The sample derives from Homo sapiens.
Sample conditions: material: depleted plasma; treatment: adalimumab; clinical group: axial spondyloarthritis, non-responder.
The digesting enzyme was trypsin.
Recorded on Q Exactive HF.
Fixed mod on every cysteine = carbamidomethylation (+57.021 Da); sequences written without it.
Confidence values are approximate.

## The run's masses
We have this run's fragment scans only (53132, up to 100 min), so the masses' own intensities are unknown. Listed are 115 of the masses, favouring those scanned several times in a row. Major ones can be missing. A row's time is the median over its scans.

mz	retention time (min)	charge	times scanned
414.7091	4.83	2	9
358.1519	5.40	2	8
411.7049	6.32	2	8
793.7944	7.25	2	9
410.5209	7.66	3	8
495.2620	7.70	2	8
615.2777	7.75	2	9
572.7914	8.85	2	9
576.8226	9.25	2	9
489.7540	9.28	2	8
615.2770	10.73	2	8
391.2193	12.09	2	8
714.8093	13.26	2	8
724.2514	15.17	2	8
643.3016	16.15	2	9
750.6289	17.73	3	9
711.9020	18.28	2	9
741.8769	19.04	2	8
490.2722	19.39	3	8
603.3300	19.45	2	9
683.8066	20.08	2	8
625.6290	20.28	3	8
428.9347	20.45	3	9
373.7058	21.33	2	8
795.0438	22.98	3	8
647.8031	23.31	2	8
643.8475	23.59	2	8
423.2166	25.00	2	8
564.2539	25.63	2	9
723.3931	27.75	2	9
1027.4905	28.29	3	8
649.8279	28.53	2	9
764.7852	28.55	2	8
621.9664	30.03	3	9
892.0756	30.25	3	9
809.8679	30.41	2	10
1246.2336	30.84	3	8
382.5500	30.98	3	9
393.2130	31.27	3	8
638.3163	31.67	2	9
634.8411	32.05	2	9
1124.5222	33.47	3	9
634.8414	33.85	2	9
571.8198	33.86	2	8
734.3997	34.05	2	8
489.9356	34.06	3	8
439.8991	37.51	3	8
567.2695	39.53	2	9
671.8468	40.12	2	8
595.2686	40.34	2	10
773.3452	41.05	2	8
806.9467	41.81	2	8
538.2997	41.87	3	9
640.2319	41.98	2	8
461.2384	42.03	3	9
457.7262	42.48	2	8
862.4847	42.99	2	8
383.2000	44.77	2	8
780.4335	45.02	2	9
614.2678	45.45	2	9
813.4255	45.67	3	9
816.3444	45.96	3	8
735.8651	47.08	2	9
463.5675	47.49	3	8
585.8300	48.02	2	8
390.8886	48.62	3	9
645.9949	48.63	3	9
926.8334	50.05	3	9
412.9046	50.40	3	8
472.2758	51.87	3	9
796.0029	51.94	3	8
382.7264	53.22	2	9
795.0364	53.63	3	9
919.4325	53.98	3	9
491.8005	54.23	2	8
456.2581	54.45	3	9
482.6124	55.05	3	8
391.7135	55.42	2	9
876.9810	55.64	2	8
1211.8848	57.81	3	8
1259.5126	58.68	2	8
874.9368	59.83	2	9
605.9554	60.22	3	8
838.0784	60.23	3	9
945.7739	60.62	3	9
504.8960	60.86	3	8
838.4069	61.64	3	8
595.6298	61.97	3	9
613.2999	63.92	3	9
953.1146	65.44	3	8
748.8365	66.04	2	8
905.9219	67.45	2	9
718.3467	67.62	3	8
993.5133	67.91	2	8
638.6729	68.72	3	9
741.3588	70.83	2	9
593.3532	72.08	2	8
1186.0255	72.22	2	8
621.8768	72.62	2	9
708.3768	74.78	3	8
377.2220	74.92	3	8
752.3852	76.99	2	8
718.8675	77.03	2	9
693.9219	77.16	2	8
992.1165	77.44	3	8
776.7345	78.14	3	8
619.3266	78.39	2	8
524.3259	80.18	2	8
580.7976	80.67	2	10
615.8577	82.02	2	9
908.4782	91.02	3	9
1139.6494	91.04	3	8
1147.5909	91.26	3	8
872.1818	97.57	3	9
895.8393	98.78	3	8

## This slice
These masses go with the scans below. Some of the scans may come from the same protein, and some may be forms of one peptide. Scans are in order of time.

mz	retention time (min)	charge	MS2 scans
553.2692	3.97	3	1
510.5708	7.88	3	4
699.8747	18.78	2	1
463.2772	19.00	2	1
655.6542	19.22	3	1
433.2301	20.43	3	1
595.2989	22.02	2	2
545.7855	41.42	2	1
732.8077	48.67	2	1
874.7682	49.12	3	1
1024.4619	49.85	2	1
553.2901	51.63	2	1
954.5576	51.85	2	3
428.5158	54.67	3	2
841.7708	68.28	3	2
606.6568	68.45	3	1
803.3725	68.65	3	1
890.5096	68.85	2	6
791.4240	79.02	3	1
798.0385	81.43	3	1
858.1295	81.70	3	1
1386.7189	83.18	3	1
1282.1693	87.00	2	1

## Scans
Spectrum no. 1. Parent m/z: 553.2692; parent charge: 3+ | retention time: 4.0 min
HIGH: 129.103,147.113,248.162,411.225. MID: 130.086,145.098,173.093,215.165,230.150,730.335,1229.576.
Proposed peptide: KTAQEGDHGSHVYTK (90%)
Peak identities:
147.113 y1
248.162 y2
411.225 y3
1229.576 y11
230.150 b2
730.335 b7
129.103 y1-H2O
130.086 y1-NH3
145.098 int TA-CO
173.093 int TA

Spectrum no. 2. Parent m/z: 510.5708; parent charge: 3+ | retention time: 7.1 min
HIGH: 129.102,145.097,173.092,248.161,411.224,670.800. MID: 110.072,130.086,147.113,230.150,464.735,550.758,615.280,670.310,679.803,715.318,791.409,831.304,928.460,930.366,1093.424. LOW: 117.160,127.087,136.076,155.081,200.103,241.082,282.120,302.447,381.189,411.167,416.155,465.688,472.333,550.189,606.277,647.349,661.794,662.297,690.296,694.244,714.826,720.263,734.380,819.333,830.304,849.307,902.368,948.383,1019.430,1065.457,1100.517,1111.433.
Compared with scan 1, the neutral mass is about 128.10 Da lighter. Shared peaks include scan 1's y1, y2 and y3.
Proposed peptide: TAQEGDHGSHVYTK (99%)
Peak identities:
147.113 y1
248.161 y2
411.224 y3
647.349 y5
734.380 y6
791.409 y7
928.460 y8
464.735 y8++
1100.517 y10
550.758 y10++
615.280 y11++
714.826 y13++
173.092 b2
129.102 y1-H2O
130.086 y1-NH3
230.150 y2-H2O
606.277 y11-H2O++
670.310 y12-H2O++
670.800 y12-NH3++
155.081 b2-H2O
145.097 a2
200.103 int AQ
282.120 int HGS
381.189 int GSHV
110.072 imm. H
136.076 imm. Y

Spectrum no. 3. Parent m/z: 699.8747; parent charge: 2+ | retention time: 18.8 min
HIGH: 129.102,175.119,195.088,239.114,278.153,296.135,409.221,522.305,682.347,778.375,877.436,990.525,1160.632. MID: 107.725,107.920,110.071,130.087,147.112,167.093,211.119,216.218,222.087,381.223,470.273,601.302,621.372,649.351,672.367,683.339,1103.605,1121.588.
Proposed peptide: THGLLVKQEDMK (99%)
Peak identities:
147.112 y1
278.153 y2
778.375 y6
877.436 y7
990.525 y8
1103.605 y9
1160.632 y10
649.351 y11++
239.114 b2
296.135 b3
409.221 b4
522.305 b5
621.372 b6
1121.588 b10
129.102 y1-H2O
130.087 y1-NH3
211.119 a2
381.223 a4
167.093 int HG-CO
195.088 int HG
110.071 imm. H

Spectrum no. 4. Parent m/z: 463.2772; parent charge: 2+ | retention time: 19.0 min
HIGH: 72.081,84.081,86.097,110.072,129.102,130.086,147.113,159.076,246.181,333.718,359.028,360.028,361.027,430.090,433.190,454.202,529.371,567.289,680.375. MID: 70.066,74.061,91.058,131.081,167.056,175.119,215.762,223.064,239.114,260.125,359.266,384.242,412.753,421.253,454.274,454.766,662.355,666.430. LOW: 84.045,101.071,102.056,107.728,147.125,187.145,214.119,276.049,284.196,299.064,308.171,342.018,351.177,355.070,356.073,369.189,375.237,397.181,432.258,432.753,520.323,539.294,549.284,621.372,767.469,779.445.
Proposed peptide: TGTHGLLVK (99%)
Peak identities:
147.113 y1
246.181 y2
359.266 y3
529.371 y5
666.430 y6
333.718 y6++
767.469 y7
384.242 y7++
412.753 y8++
159.076 b2
260.125 b3
397.181 b4
454.202 b5
567.289 b6
680.375 b7
779.445 b8
129.102 y1-H2O
130.086 y1-NH3
375.237 y7-H2O++
549.284 b6-H2O
662.355 b7-H2O
74.061 a1
131.081 a2
369.189 a4
539.294 a6
454.274 precursor-H2O++
454.766 precursor-NH3++
239.114 int TH
284.196 int GLL
308.171 int HGL
421.253 int HGLL
72.081 imm. V
84.081 imm. K-NH3
86.097 imm. L/I
110.072 imm. H

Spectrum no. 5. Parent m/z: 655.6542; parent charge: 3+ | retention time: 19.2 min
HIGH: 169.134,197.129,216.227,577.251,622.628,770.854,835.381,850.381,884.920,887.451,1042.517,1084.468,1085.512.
Proposed peptide: VPVEKEQAPHCICANGR (90%)
Peak identities:
577.251 y5
850.381 y7
1084.468 y9
770.854 y13++
835.381 y14++
884.920 y15++
622.628 y16+++
197.129 b2
169.134 a2

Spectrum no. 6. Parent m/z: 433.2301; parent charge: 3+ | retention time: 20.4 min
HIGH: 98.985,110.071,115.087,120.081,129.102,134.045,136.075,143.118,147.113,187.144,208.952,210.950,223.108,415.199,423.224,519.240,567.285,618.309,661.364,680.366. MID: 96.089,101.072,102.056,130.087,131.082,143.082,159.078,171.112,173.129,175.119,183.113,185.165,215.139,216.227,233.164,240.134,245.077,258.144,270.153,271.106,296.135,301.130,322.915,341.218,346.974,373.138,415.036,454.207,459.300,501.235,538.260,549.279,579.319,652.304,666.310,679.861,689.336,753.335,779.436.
Against scan 4, this peptide measures about 372.13 Da heavier. The peaks in common include scan 4's b2, b5, b6, b7 and b8. Shifted by that mass: scan 4's y1 to 519.240 (y4 here), y2 to 618.309 (y5 here).
Proposed peptide: TGTHGLLVKQED (99%)
Peak identities:
134.045 y1
519.240 y4
618.309 y5
159.078 b2
454.207 b5
567.285 b6
680.366 b7
779.436 b8
245.077 y2-H2O
373.138 y3-H2O
501.235 y4-H2O
549.279 b6-H2O
131.082 a2
296.135 int GTH
101.072 imm. Q
102.056 imm. E
110.071 imm. H

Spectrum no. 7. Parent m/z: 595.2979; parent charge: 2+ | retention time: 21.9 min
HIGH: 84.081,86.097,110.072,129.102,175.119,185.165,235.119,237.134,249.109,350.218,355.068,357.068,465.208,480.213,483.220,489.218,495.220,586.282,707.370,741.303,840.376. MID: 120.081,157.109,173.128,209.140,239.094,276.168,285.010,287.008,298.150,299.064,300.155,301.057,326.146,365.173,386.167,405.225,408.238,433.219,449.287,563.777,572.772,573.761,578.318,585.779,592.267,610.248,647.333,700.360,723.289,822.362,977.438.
Proposed peptide: LVHVEEPHTE (99%)
Peak identities:
249.109 y2
386.167 y3
483.220 y4
741.303 y6
840.376 y7
977.438 y8
489.218 y8++
350.218 b3
449.287 b4
707.370 b6
465.208 y4-H2O
723.289 y6-H2O
822.362 y7-H2O
480.213 y8-H2O++
185.165 a2
586.282 precursor-H2O++
209.140 int VH-CO
235.119 int PH
237.134 int VH
495.220 int HVEE
86.097 imm. L/I
110.072 imm. H

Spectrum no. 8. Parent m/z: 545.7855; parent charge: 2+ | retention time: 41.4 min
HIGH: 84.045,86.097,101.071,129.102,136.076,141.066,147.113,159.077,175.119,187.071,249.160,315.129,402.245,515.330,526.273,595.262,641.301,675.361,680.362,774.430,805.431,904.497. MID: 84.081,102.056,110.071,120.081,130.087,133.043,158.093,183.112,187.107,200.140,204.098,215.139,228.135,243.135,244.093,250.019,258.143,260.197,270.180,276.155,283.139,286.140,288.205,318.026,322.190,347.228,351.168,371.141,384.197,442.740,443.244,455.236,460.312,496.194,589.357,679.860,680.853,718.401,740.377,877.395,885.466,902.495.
Proposed peptide: GEVSEELSLK (99%)
Peak identities:
147.113 y1
260.197 y2
347.228 y3
460.312 y4
589.357 y5
718.401 y6
805.431 y7
904.497 y8
187.071 b2
286.140 b3
129.102 y1-H2O
130.087 y1-NH3
159.077 a2
258.143 a3
84.045 imm. E-H2O
84.081 imm. K-NH3
86.097 imm. L/I
102.056 imm. E

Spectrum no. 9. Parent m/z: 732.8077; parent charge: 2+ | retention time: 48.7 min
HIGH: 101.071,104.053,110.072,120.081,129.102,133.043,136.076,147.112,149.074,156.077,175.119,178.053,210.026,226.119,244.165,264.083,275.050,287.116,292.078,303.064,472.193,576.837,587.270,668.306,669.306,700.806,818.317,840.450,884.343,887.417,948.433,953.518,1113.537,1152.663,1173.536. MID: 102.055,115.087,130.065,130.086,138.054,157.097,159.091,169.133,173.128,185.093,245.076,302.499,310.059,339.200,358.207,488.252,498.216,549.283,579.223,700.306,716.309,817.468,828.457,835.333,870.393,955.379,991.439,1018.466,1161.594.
Proposed peptide: MCPQLQQYEMH (99%)
Peak identities:
156.077 y1
287.116 y2
579.223 y4
835.333 y6
948.433 y7
1173.536 y9
587.270 y9++
292.078 b2
818.317 y6-NH3
264.083 a2
339.200 int PQL
101.071 imm. Q
102.055 imm. E
104.053 imm. M
110.072 imm. H
133.043 imm. C(cam)
136.076 imm. Y

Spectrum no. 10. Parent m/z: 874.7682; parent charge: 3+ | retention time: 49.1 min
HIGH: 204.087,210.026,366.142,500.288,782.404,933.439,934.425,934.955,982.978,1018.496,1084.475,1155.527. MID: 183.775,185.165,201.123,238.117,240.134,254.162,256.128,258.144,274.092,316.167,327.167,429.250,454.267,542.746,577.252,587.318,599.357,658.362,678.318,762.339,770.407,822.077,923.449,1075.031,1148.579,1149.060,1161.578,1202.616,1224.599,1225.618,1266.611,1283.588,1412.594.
Proposed peptide: ASPAFLAVPVEKEQAPHCICANGR (99%)
Peak identities:
577.252 y5
1084.475 y9
542.746 y9++
1155.527 y10
1283.588 y11
1412.594 y12
933.439 y16++
982.978 y17++
1018.496 y18++
1075.031 y19++
1148.579 y20++
822.077 y22+++
256.128 b3
327.167 b4
587.318 b6
658.362 b7
1224.599 b23++
762.339 y13-NH3++
238.117 b3-H2O
240.134 int EK-H2O
258.144 int EK
316.167 int PAF
429.250 int PAFL
454.267 int PVEK
500.288 int PAFLA
599.357 int PAFLAV

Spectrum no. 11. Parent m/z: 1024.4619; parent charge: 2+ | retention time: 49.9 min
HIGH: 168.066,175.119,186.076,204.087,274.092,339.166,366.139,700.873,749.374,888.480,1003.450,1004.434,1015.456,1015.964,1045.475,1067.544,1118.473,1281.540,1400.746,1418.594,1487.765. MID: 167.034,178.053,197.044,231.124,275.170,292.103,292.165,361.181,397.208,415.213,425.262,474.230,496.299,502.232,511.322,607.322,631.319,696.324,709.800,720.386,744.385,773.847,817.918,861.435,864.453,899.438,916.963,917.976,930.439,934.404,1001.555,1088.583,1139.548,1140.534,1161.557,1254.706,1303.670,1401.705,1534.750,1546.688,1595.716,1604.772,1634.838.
Proposed peptide: [-17.0265]-QLNYKHYDGSYSTFGER (99%)
Peak identities:
175.119 y1
361.181 y3
696.324 y6
1003.450 y9
1118.473 y10
1281.540 y11
1418.594 y12
709.800 y12++
1546.688 y13
773.847 y13++
339.166 b3
502.232 b4
930.439 b7
1045.475 b8
749.374 b6-H2O
1015.456 precursor-H2O++
292.165 int YK
1015.964 precursor-H2O++ isotope

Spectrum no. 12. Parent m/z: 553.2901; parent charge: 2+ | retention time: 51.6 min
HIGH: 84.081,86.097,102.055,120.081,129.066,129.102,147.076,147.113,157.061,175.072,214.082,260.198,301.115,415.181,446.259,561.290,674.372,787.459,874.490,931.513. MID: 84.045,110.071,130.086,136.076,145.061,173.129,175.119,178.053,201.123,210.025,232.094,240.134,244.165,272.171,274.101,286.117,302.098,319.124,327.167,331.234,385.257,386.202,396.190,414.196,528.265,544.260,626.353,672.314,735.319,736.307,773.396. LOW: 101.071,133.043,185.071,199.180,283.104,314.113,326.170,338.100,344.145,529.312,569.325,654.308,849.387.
Proposed peptide: SSGSLLN[+0.9840]N[+0.9840]AIK (99%)
Peak identities:
147.113 y1
260.198 y2
331.234 y3
446.259 y4
561.290 y5
674.372 y6
787.459 y7
874.490 y8
931.513 y9
175.072 b2
232.094 b3
319.124 b4
129.102 y1-H2O
130.086 y1-NH3
544.260 y5-NH3
157.061 b2-H2O
214.082 b3-H2O
301.115 b4-H2O
414.196 b5-H2O
147.076 a2
145.061 int SG
173.129 int SL-CO
201.123 int SL
302.098 int N[+0.9840]N[+0.9840]A
344.145 int LN[+0.9840]N[+0.9840]
415.181 int LN[+0.9840]N[+0.9840]A
84.081 imm. K-NH3
86.097 imm. L/I

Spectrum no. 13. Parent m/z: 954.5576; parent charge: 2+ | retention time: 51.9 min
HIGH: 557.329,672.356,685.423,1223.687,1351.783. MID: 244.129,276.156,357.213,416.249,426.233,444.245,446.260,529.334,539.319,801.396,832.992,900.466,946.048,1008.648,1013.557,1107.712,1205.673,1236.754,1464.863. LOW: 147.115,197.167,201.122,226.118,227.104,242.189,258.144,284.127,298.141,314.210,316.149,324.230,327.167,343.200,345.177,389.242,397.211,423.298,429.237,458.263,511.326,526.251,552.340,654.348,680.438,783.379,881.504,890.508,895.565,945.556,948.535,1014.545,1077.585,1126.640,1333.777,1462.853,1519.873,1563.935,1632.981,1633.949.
Proposed peptide: KDTVIKPLLVEPEGLEK (99%)
Peak identities:
147.115 y1
276.156 y2
389.242 y3
446.260 y4
672.356 y6
801.396 y7
900.466 y8
1013.557 y9
1126.640 y10
1223.687 y11
1351.783 y12
1464.863 y13
1563.935 y14
832.992 y15++
890.508 y16++
244.129 b2
345.177 b3
444.245 b4
557.329 b5
685.423 b6
895.565 b8
1008.648 b9
1107.712 b10
1236.754 b11
1462.853 b13
1519.873 b14
881.504 b16++
258.144 y2-H2O
429.237 y4-NH3
654.348 y6-H2O
1205.673 y11-H2O
1333.777 y12-H2O
226.118 b2-H2O
227.104 b2-NH3
327.167 b3-H2O
426.233 b4-H2O
539.319 b5-H2O
416.249 a4
529.334 a5
945.556 precursor-H2O++
946.048 precursor-NH3++
201.122 int TV
298.141 int DTV-H2O
314.210 int TVI
316.149 int DTV
324.230 int PLL
397.211 int PEGL
423.298 int PLLV
526.251 int PEGLE
552.340 int PLLVE

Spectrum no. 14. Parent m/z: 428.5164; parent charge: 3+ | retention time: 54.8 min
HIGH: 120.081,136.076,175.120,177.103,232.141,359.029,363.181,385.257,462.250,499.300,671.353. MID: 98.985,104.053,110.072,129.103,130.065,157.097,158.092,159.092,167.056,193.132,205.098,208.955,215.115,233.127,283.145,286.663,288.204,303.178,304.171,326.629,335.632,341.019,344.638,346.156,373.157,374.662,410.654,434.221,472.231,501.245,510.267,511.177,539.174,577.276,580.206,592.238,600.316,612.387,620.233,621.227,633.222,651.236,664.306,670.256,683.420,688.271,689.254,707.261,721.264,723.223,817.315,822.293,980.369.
Proposed peptide: VGFYESDVMGR with an aluminium ion in place of three protons (+23.958 Da); the site is not settled (90%)
Peak identities:
175.120 y1
232.141 y2
363.181 y3
462.250 y4
577.276 y5
664.306 y6
817.315 y7
980.369 y8
157.097 b2
304.171 b3
620.233 b5
707.261 b6
822.293 b7
158.092 y1-NH3
215.115 y2-NH3
346.156 y3-NH3
689.254 b6-H2O
129.103 a2
592.238 a5
177.103 int GF-CO
205.098 int GF
104.053 imm. M
120.081 imm. F
136.076 imm. Y

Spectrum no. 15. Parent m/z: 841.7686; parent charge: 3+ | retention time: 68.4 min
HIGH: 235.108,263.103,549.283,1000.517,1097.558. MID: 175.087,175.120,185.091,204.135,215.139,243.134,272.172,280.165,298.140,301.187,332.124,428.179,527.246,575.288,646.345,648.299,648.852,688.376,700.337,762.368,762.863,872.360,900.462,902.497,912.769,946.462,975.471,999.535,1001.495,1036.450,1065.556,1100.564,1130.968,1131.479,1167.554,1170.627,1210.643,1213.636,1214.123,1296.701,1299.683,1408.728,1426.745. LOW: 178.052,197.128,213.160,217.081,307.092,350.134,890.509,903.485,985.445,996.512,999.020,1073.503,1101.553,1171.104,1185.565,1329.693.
Proposed peptide: PSGGEVSEELSLKLPPNVVEESAR (90%)
Peak identities:
175.120 y1
1000.517 y9
1097.558 y10
549.283 y10++
1210.643 y11
999.020 y18++
1213.636 y23++
185.091 b2
428.179 b5
527.246 b6
872.360 b9
985.445 b10
1185.565 b12
1426.745 b14
1167.554 b12-H2O
1408.728 b14-H2O

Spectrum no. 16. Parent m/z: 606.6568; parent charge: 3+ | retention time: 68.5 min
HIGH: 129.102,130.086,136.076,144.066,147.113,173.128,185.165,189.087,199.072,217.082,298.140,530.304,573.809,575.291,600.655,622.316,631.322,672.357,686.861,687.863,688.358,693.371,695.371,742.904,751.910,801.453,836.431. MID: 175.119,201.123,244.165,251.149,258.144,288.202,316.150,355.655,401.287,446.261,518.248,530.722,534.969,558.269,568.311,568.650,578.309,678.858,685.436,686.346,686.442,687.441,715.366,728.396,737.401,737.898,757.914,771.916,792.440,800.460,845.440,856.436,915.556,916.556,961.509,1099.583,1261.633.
Relative to scan 13, the neutral mass is about 90.15 Da lighter. Shared peaks include scan 13's y1 and y4. Shifted by that mass, divided by the ion's charge: that scan's b16++ to 836.431 (b15++ here), y12 to 1261.633 (y11 here).
Proposed peptide: DTVIKPLLVEPEGLEK with a calcium ion in place of two protons (+37.947 Da); the site is not settled (90%)
Peak identities:
147.113 y1
446.261 y4
355.655 y6++
1261.633 y11
631.322 y11++
695.371 y12++
751.910 y13++
801.453 y14++
568.311 y15+++
217.082 b2
316.150 b3
686.861 b12++
715.366 b13++
771.916 b14++
836.431 b15++
129.102 y1-H2O
130.086 y1-NH3
258.144 y2-H2O
622.316 y11-H2O++
742.904 y13-H2O++
792.440 y14-H2O++
199.072 b2-H2O
298.140 b3-H2O
189.087 a2
600.655 precursor-H2O+++
173.128 int TV-CO
201.123 int TV
568.650 y15+++ isotope

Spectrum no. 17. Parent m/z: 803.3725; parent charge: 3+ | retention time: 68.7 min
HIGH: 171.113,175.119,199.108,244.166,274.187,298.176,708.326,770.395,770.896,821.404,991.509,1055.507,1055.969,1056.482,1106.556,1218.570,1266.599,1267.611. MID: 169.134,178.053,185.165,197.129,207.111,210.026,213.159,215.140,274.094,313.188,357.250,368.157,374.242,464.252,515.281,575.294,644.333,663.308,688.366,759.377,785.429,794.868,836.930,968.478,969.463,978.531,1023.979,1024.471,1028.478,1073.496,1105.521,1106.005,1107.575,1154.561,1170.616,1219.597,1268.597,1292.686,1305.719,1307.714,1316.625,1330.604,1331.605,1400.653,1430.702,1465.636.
Proposed peptide: TPVSSTNEKDMYSFLEDM[+15.9949]GLK (90%)
Peak identities:
464.252 y4
708.326 y6
821.404 y7
968.478 y8
1055.507 y9
1218.570 y10
1055.969 y18++
199.108 b2
298.176 b3
515.281 y5-CH4SO
991.509 y9-CH4SO
1331.605 y11-H2O
171.113 a2

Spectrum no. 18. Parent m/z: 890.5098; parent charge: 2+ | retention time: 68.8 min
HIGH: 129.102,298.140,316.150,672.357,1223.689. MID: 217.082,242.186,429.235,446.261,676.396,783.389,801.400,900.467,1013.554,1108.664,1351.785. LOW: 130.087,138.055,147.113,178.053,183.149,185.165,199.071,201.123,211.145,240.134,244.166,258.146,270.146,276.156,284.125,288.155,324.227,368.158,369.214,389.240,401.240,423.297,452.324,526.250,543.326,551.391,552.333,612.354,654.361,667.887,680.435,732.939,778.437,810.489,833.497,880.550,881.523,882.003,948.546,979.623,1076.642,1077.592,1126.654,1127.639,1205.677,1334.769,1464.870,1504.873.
Against scan 16, the neutral mass is about 37.94 Da lighter. Recurring here: scan 16's b2, b3, y1 and y4. Moved by the same mass, divided by the ion's charge: scan 16's b12++ to 667.887, y11 to 1223.689, y11++ to 612.354, y12++ to 676.396, y13++ to 732.939.
Proposed peptide: DTVIKPLLVEPEGLEK (99%)
Peak identities:
147.113 y1
276.156 y2
389.240 y3
446.261 y4
672.357 y6
801.400 y7
900.467 y8
1013.554 y9
1223.689 y11
612.354 y11++
1351.785 y12
676.396 y12++
1464.870 y13
732.939 y13++
217.082 b2
316.150 b3
429.235 b4
880.550 b8
979.623 b9
1108.664 b10
1334.769 b12
667.887 b12++
1504.873 b14
129.102 y1-H2O
130.087 y1-NH3
258.146 y2-H2O
783.389 y7-H2O
1205.677 y11-H2O
199.071 b2-H2O
298.140 b3-H2O
288.155 a3
401.240 a4
882.003 precursor-NH3++
183.149 int PL-CO
201.123 int TV
211.145 int PL
242.186 int IK
284.125 int PEG
324.227 int PLL
423.297 int PLLV
452.324 int IKPL
526.250 int PEGLE

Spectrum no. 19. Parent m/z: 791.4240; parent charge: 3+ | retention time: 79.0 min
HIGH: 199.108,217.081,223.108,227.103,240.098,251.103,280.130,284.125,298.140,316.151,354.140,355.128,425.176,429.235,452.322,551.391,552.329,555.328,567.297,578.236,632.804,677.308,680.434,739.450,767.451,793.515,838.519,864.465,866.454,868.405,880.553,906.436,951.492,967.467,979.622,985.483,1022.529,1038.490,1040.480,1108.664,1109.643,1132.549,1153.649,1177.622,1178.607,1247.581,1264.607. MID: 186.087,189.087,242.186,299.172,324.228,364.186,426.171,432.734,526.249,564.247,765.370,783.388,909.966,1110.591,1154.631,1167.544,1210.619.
Compared with scan 18, the neutral mass is about 592.25 Da heavier. Recurring here: that scan's b2, b3, b4, b8, b9 and b10. Shifted by that mass: that scan's y2 to 868.405 (y7 here), y6 to 1264.607 (y11 here).
Proposed peptide: DTVIKPLLVEPEGLEKETTFN (99%)
Peak identities:
280.130 y2
868.405 y7
1167.544 y10
1264.607 y11
632.804 y11++
217.081 b2
316.151 b3
429.235 b4
880.553 b8
979.622 b9
1108.664 b10
1247.581 y11-NH3
298.140 b3-H2O
189.087 a2
284.125 int PEG
324.228 int PLL
452.322 int IKPL
526.249 int PEGLE

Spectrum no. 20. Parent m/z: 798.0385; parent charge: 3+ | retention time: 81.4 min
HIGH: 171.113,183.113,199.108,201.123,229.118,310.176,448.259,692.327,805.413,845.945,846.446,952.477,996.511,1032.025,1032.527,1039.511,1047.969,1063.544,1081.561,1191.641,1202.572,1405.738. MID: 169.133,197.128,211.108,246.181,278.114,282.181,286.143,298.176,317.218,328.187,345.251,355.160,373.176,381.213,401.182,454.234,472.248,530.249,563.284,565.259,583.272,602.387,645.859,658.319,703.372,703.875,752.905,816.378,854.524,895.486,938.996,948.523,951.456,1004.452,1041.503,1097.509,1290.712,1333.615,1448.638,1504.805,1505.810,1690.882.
Against scan 17, the neutral mass is about 16.00 Da lighter. Recurring here: scan 17's b2 and b3. Shifted by that mass: that scan's y4 to 448.259, y6 to 692.327, y7 to 805.413, y8 to 952.477, y9 to 1039.511.
Proposed peptide: TPVSSTNEKDMYSFLEDMGLK (99%)
Peak identities:
317.218 y3
448.259 y4
563.284 y5
692.327 y6
805.413 y7
952.477 y8
1039.511 y9
1202.572 y10
1333.615 y11
1448.638 y12
1004.452 y17++
1047.969 y18++
1097.509 y19++
199.108 b2
298.176 b3
816.378 b8
530.249 b10++
454.234 b5-H2O
171.113 a2

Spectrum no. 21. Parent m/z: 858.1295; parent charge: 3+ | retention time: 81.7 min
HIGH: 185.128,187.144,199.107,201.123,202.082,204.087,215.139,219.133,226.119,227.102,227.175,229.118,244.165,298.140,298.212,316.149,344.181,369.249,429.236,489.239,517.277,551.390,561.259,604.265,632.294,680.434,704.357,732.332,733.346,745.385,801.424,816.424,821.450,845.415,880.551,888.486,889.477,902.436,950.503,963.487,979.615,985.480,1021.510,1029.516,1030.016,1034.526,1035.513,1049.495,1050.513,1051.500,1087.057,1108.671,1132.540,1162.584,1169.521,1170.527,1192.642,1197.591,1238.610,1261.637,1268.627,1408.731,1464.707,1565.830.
Compared with scan 19, the neutral mass is about 200.12 Da heavier. The peaks in common include that scan's b3, b4, b8, b9 and b10. Moved by the same mass: scan 19's y11 to 1464.707 (y13 here).
Proposed peptide: DTVIKPLLVEPEGLEKETTFNSL (90%)
Peak identities:
219.133 y2
1238.610 y11
1464.707 y13
316.149 b3
429.236 b4
880.551 b8
979.615 b9
1108.671 b10
201.123 y2-H2O
1050.513 y9-H2O
1051.500 y9-NH3
298.140 b3-H2O

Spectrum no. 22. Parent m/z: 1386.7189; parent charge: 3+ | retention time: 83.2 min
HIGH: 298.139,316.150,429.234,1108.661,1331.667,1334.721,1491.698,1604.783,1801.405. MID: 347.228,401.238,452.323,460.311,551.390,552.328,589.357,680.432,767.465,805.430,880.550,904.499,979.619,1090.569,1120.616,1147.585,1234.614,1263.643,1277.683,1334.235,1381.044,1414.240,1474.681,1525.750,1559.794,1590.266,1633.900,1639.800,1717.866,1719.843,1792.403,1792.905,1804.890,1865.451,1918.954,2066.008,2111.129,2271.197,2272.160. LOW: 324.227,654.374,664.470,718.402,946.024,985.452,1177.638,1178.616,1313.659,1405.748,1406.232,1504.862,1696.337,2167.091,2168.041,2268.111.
Against scan 21, this peptide measures about 1585.77 Da heavier. Recurring here: scan 21's b3, b4, b8, b9 and b10. Moved by the same mass: scan 21's y2 to 1804.890 (y17 here).
Proposed peptide: DTVIKPLLVEPEGLEKETTFNSLLCPSGGEVSEELSLK (99%)
Peak identities:
347.228 y3
460.311 y4
589.357 y5
718.402 y6
805.430 y7
904.499 y8
1090.569 y10
1147.585 y11
1234.614 y12
1331.667 y13
1491.698 y14
1604.783 y15
1717.866 y16
1804.890 y17
1918.954 y18
2066.008 y19
2268.111 y21
1525.750 y28++
1590.266 y29++
1639.800 y30++
1696.337 y31++
1801.405 y33++
1865.451 y34++
316.150 b3
429.234 b4
654.374 b6
767.465 b7
880.550 b8
979.619 b9
1108.661 b10
1504.862 b14
1633.900 b15
946.024 b17++
1120.616 b20++
1177.638 b21++
1277.683 b23++
1334.235 b24++
1414.240 b25++
1313.659 y13-H2O
1474.681 y14-NH3
1792.403 y33-H2O++
1792.905 y33-NH3++
298.139 b3-H2O
401.238 a4
1381.044 precursor-NH3+++
324.227 int PLL
452.323 int IKPL

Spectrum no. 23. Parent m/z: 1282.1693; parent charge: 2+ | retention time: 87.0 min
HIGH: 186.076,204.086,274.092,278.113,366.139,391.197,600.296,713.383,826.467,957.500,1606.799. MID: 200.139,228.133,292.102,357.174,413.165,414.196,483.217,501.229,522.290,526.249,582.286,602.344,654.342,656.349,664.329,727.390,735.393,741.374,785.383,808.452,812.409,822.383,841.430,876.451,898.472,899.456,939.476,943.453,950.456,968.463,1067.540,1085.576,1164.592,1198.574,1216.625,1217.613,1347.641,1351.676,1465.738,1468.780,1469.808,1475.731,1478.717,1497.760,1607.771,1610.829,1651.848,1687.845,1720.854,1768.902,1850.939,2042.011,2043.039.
Proposed peptide: AVDQSVLLMKPDAELSASSVYNLL (99%)
Peak identities:
522.290 y4
1478.717 y14
1606.799 y15
1850.939 y17
414.196 b4
501.229 b5
600.296 b6
713.383 b7
826.467 b8
957.500 b9
1085.576 b10
1497.760 b14
1610.829 b15
1768.902 b17
2042.011 b20
1216.625 b23++
1720.854 y16-NH3
483.217 b5-H2O
582.286 b6-H2O
808.452 b8-H2O
939.476 b9-H2O
1351.676 b13-NH3
876.451 b17-NH3++
391.197 int YNL
413.165 int PDAE
526.249 int PDAEL

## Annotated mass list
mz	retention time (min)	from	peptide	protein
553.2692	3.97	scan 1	KTAQEGDHGSHVYTK	A2M
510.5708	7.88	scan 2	TAQEGDHGSHVYTK	A2M
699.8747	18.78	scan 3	THGLLVKQEDMK	A2M
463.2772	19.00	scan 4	TGTHGLLVK	A2M
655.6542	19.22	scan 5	VPVEKEQAPHCICANGR	A2M
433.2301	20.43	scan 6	TGTHGLLVKQED	A2M
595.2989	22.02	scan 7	LVHVEEPHTE	A2M
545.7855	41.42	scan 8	GEVSEELSLK	A2M
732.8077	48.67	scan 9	MCPQLQQYEMH	A2M
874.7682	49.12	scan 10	ASPAFLAVPVEKEQAPHCICANGR	A2M
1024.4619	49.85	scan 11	[-17.0265]-QLNYKHYDGSYSTFGER	A2M
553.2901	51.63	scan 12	SSGSLLN[+0.9840]N[+0.9840]AIK	A2M (or a close relative)
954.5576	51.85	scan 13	KDTVIKPLLVEPEGLEK	A2M
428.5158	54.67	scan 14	VGFYESDVMGR with an aluminium ion in place of three protons (+23.958 Da); the site is not settled	A2M
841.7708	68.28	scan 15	PSGGEVSEELSLKLPPNVVEESAR	A2M
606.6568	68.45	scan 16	DTVIKPLLVEPEGLEK with a calcium ion in place of two protons (+37.947 Da); the site is not settled	A2M
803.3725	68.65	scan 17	TPVSSTNEKDMYSFLEDM[+15.9949]GLK	A2M
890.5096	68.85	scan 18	DTVIKPLLVEPEGLEK	A2M
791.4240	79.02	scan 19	DTVIKPLLVEPEGLEKETTFN	A2M
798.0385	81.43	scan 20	TPVSSTNEKDMYSFLEDMGLK	A2M
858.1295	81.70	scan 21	DTVIKPLLVEPEGLEKETTFNSL	A2M
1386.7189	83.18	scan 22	DTVIKPLLVEPEGLEKETTFNSLLCPSGGEVSEELSLK	A2M
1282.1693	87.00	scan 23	AVDQSVLLMKPDAELSASSVYNLL	A2M

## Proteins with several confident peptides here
- Scans 1, 2, 3, 4, 5, 6, 7, 8, 9, 10, 11, 12, 13, 14, 15, 16, 17, 18, 19, 20, 21, 22 and 23: 21 peptides of Alpha-2-macroglobulin (A2M, P01023). These scans cover residues 508-521, 599-622, 656-676, 688-698, 705-715, 720-729, 830-853, 896-945, 1015-1031, 1082-1092 and 1133-1147 of its 1474 residues. 1 of the peptides could also come from a close relative.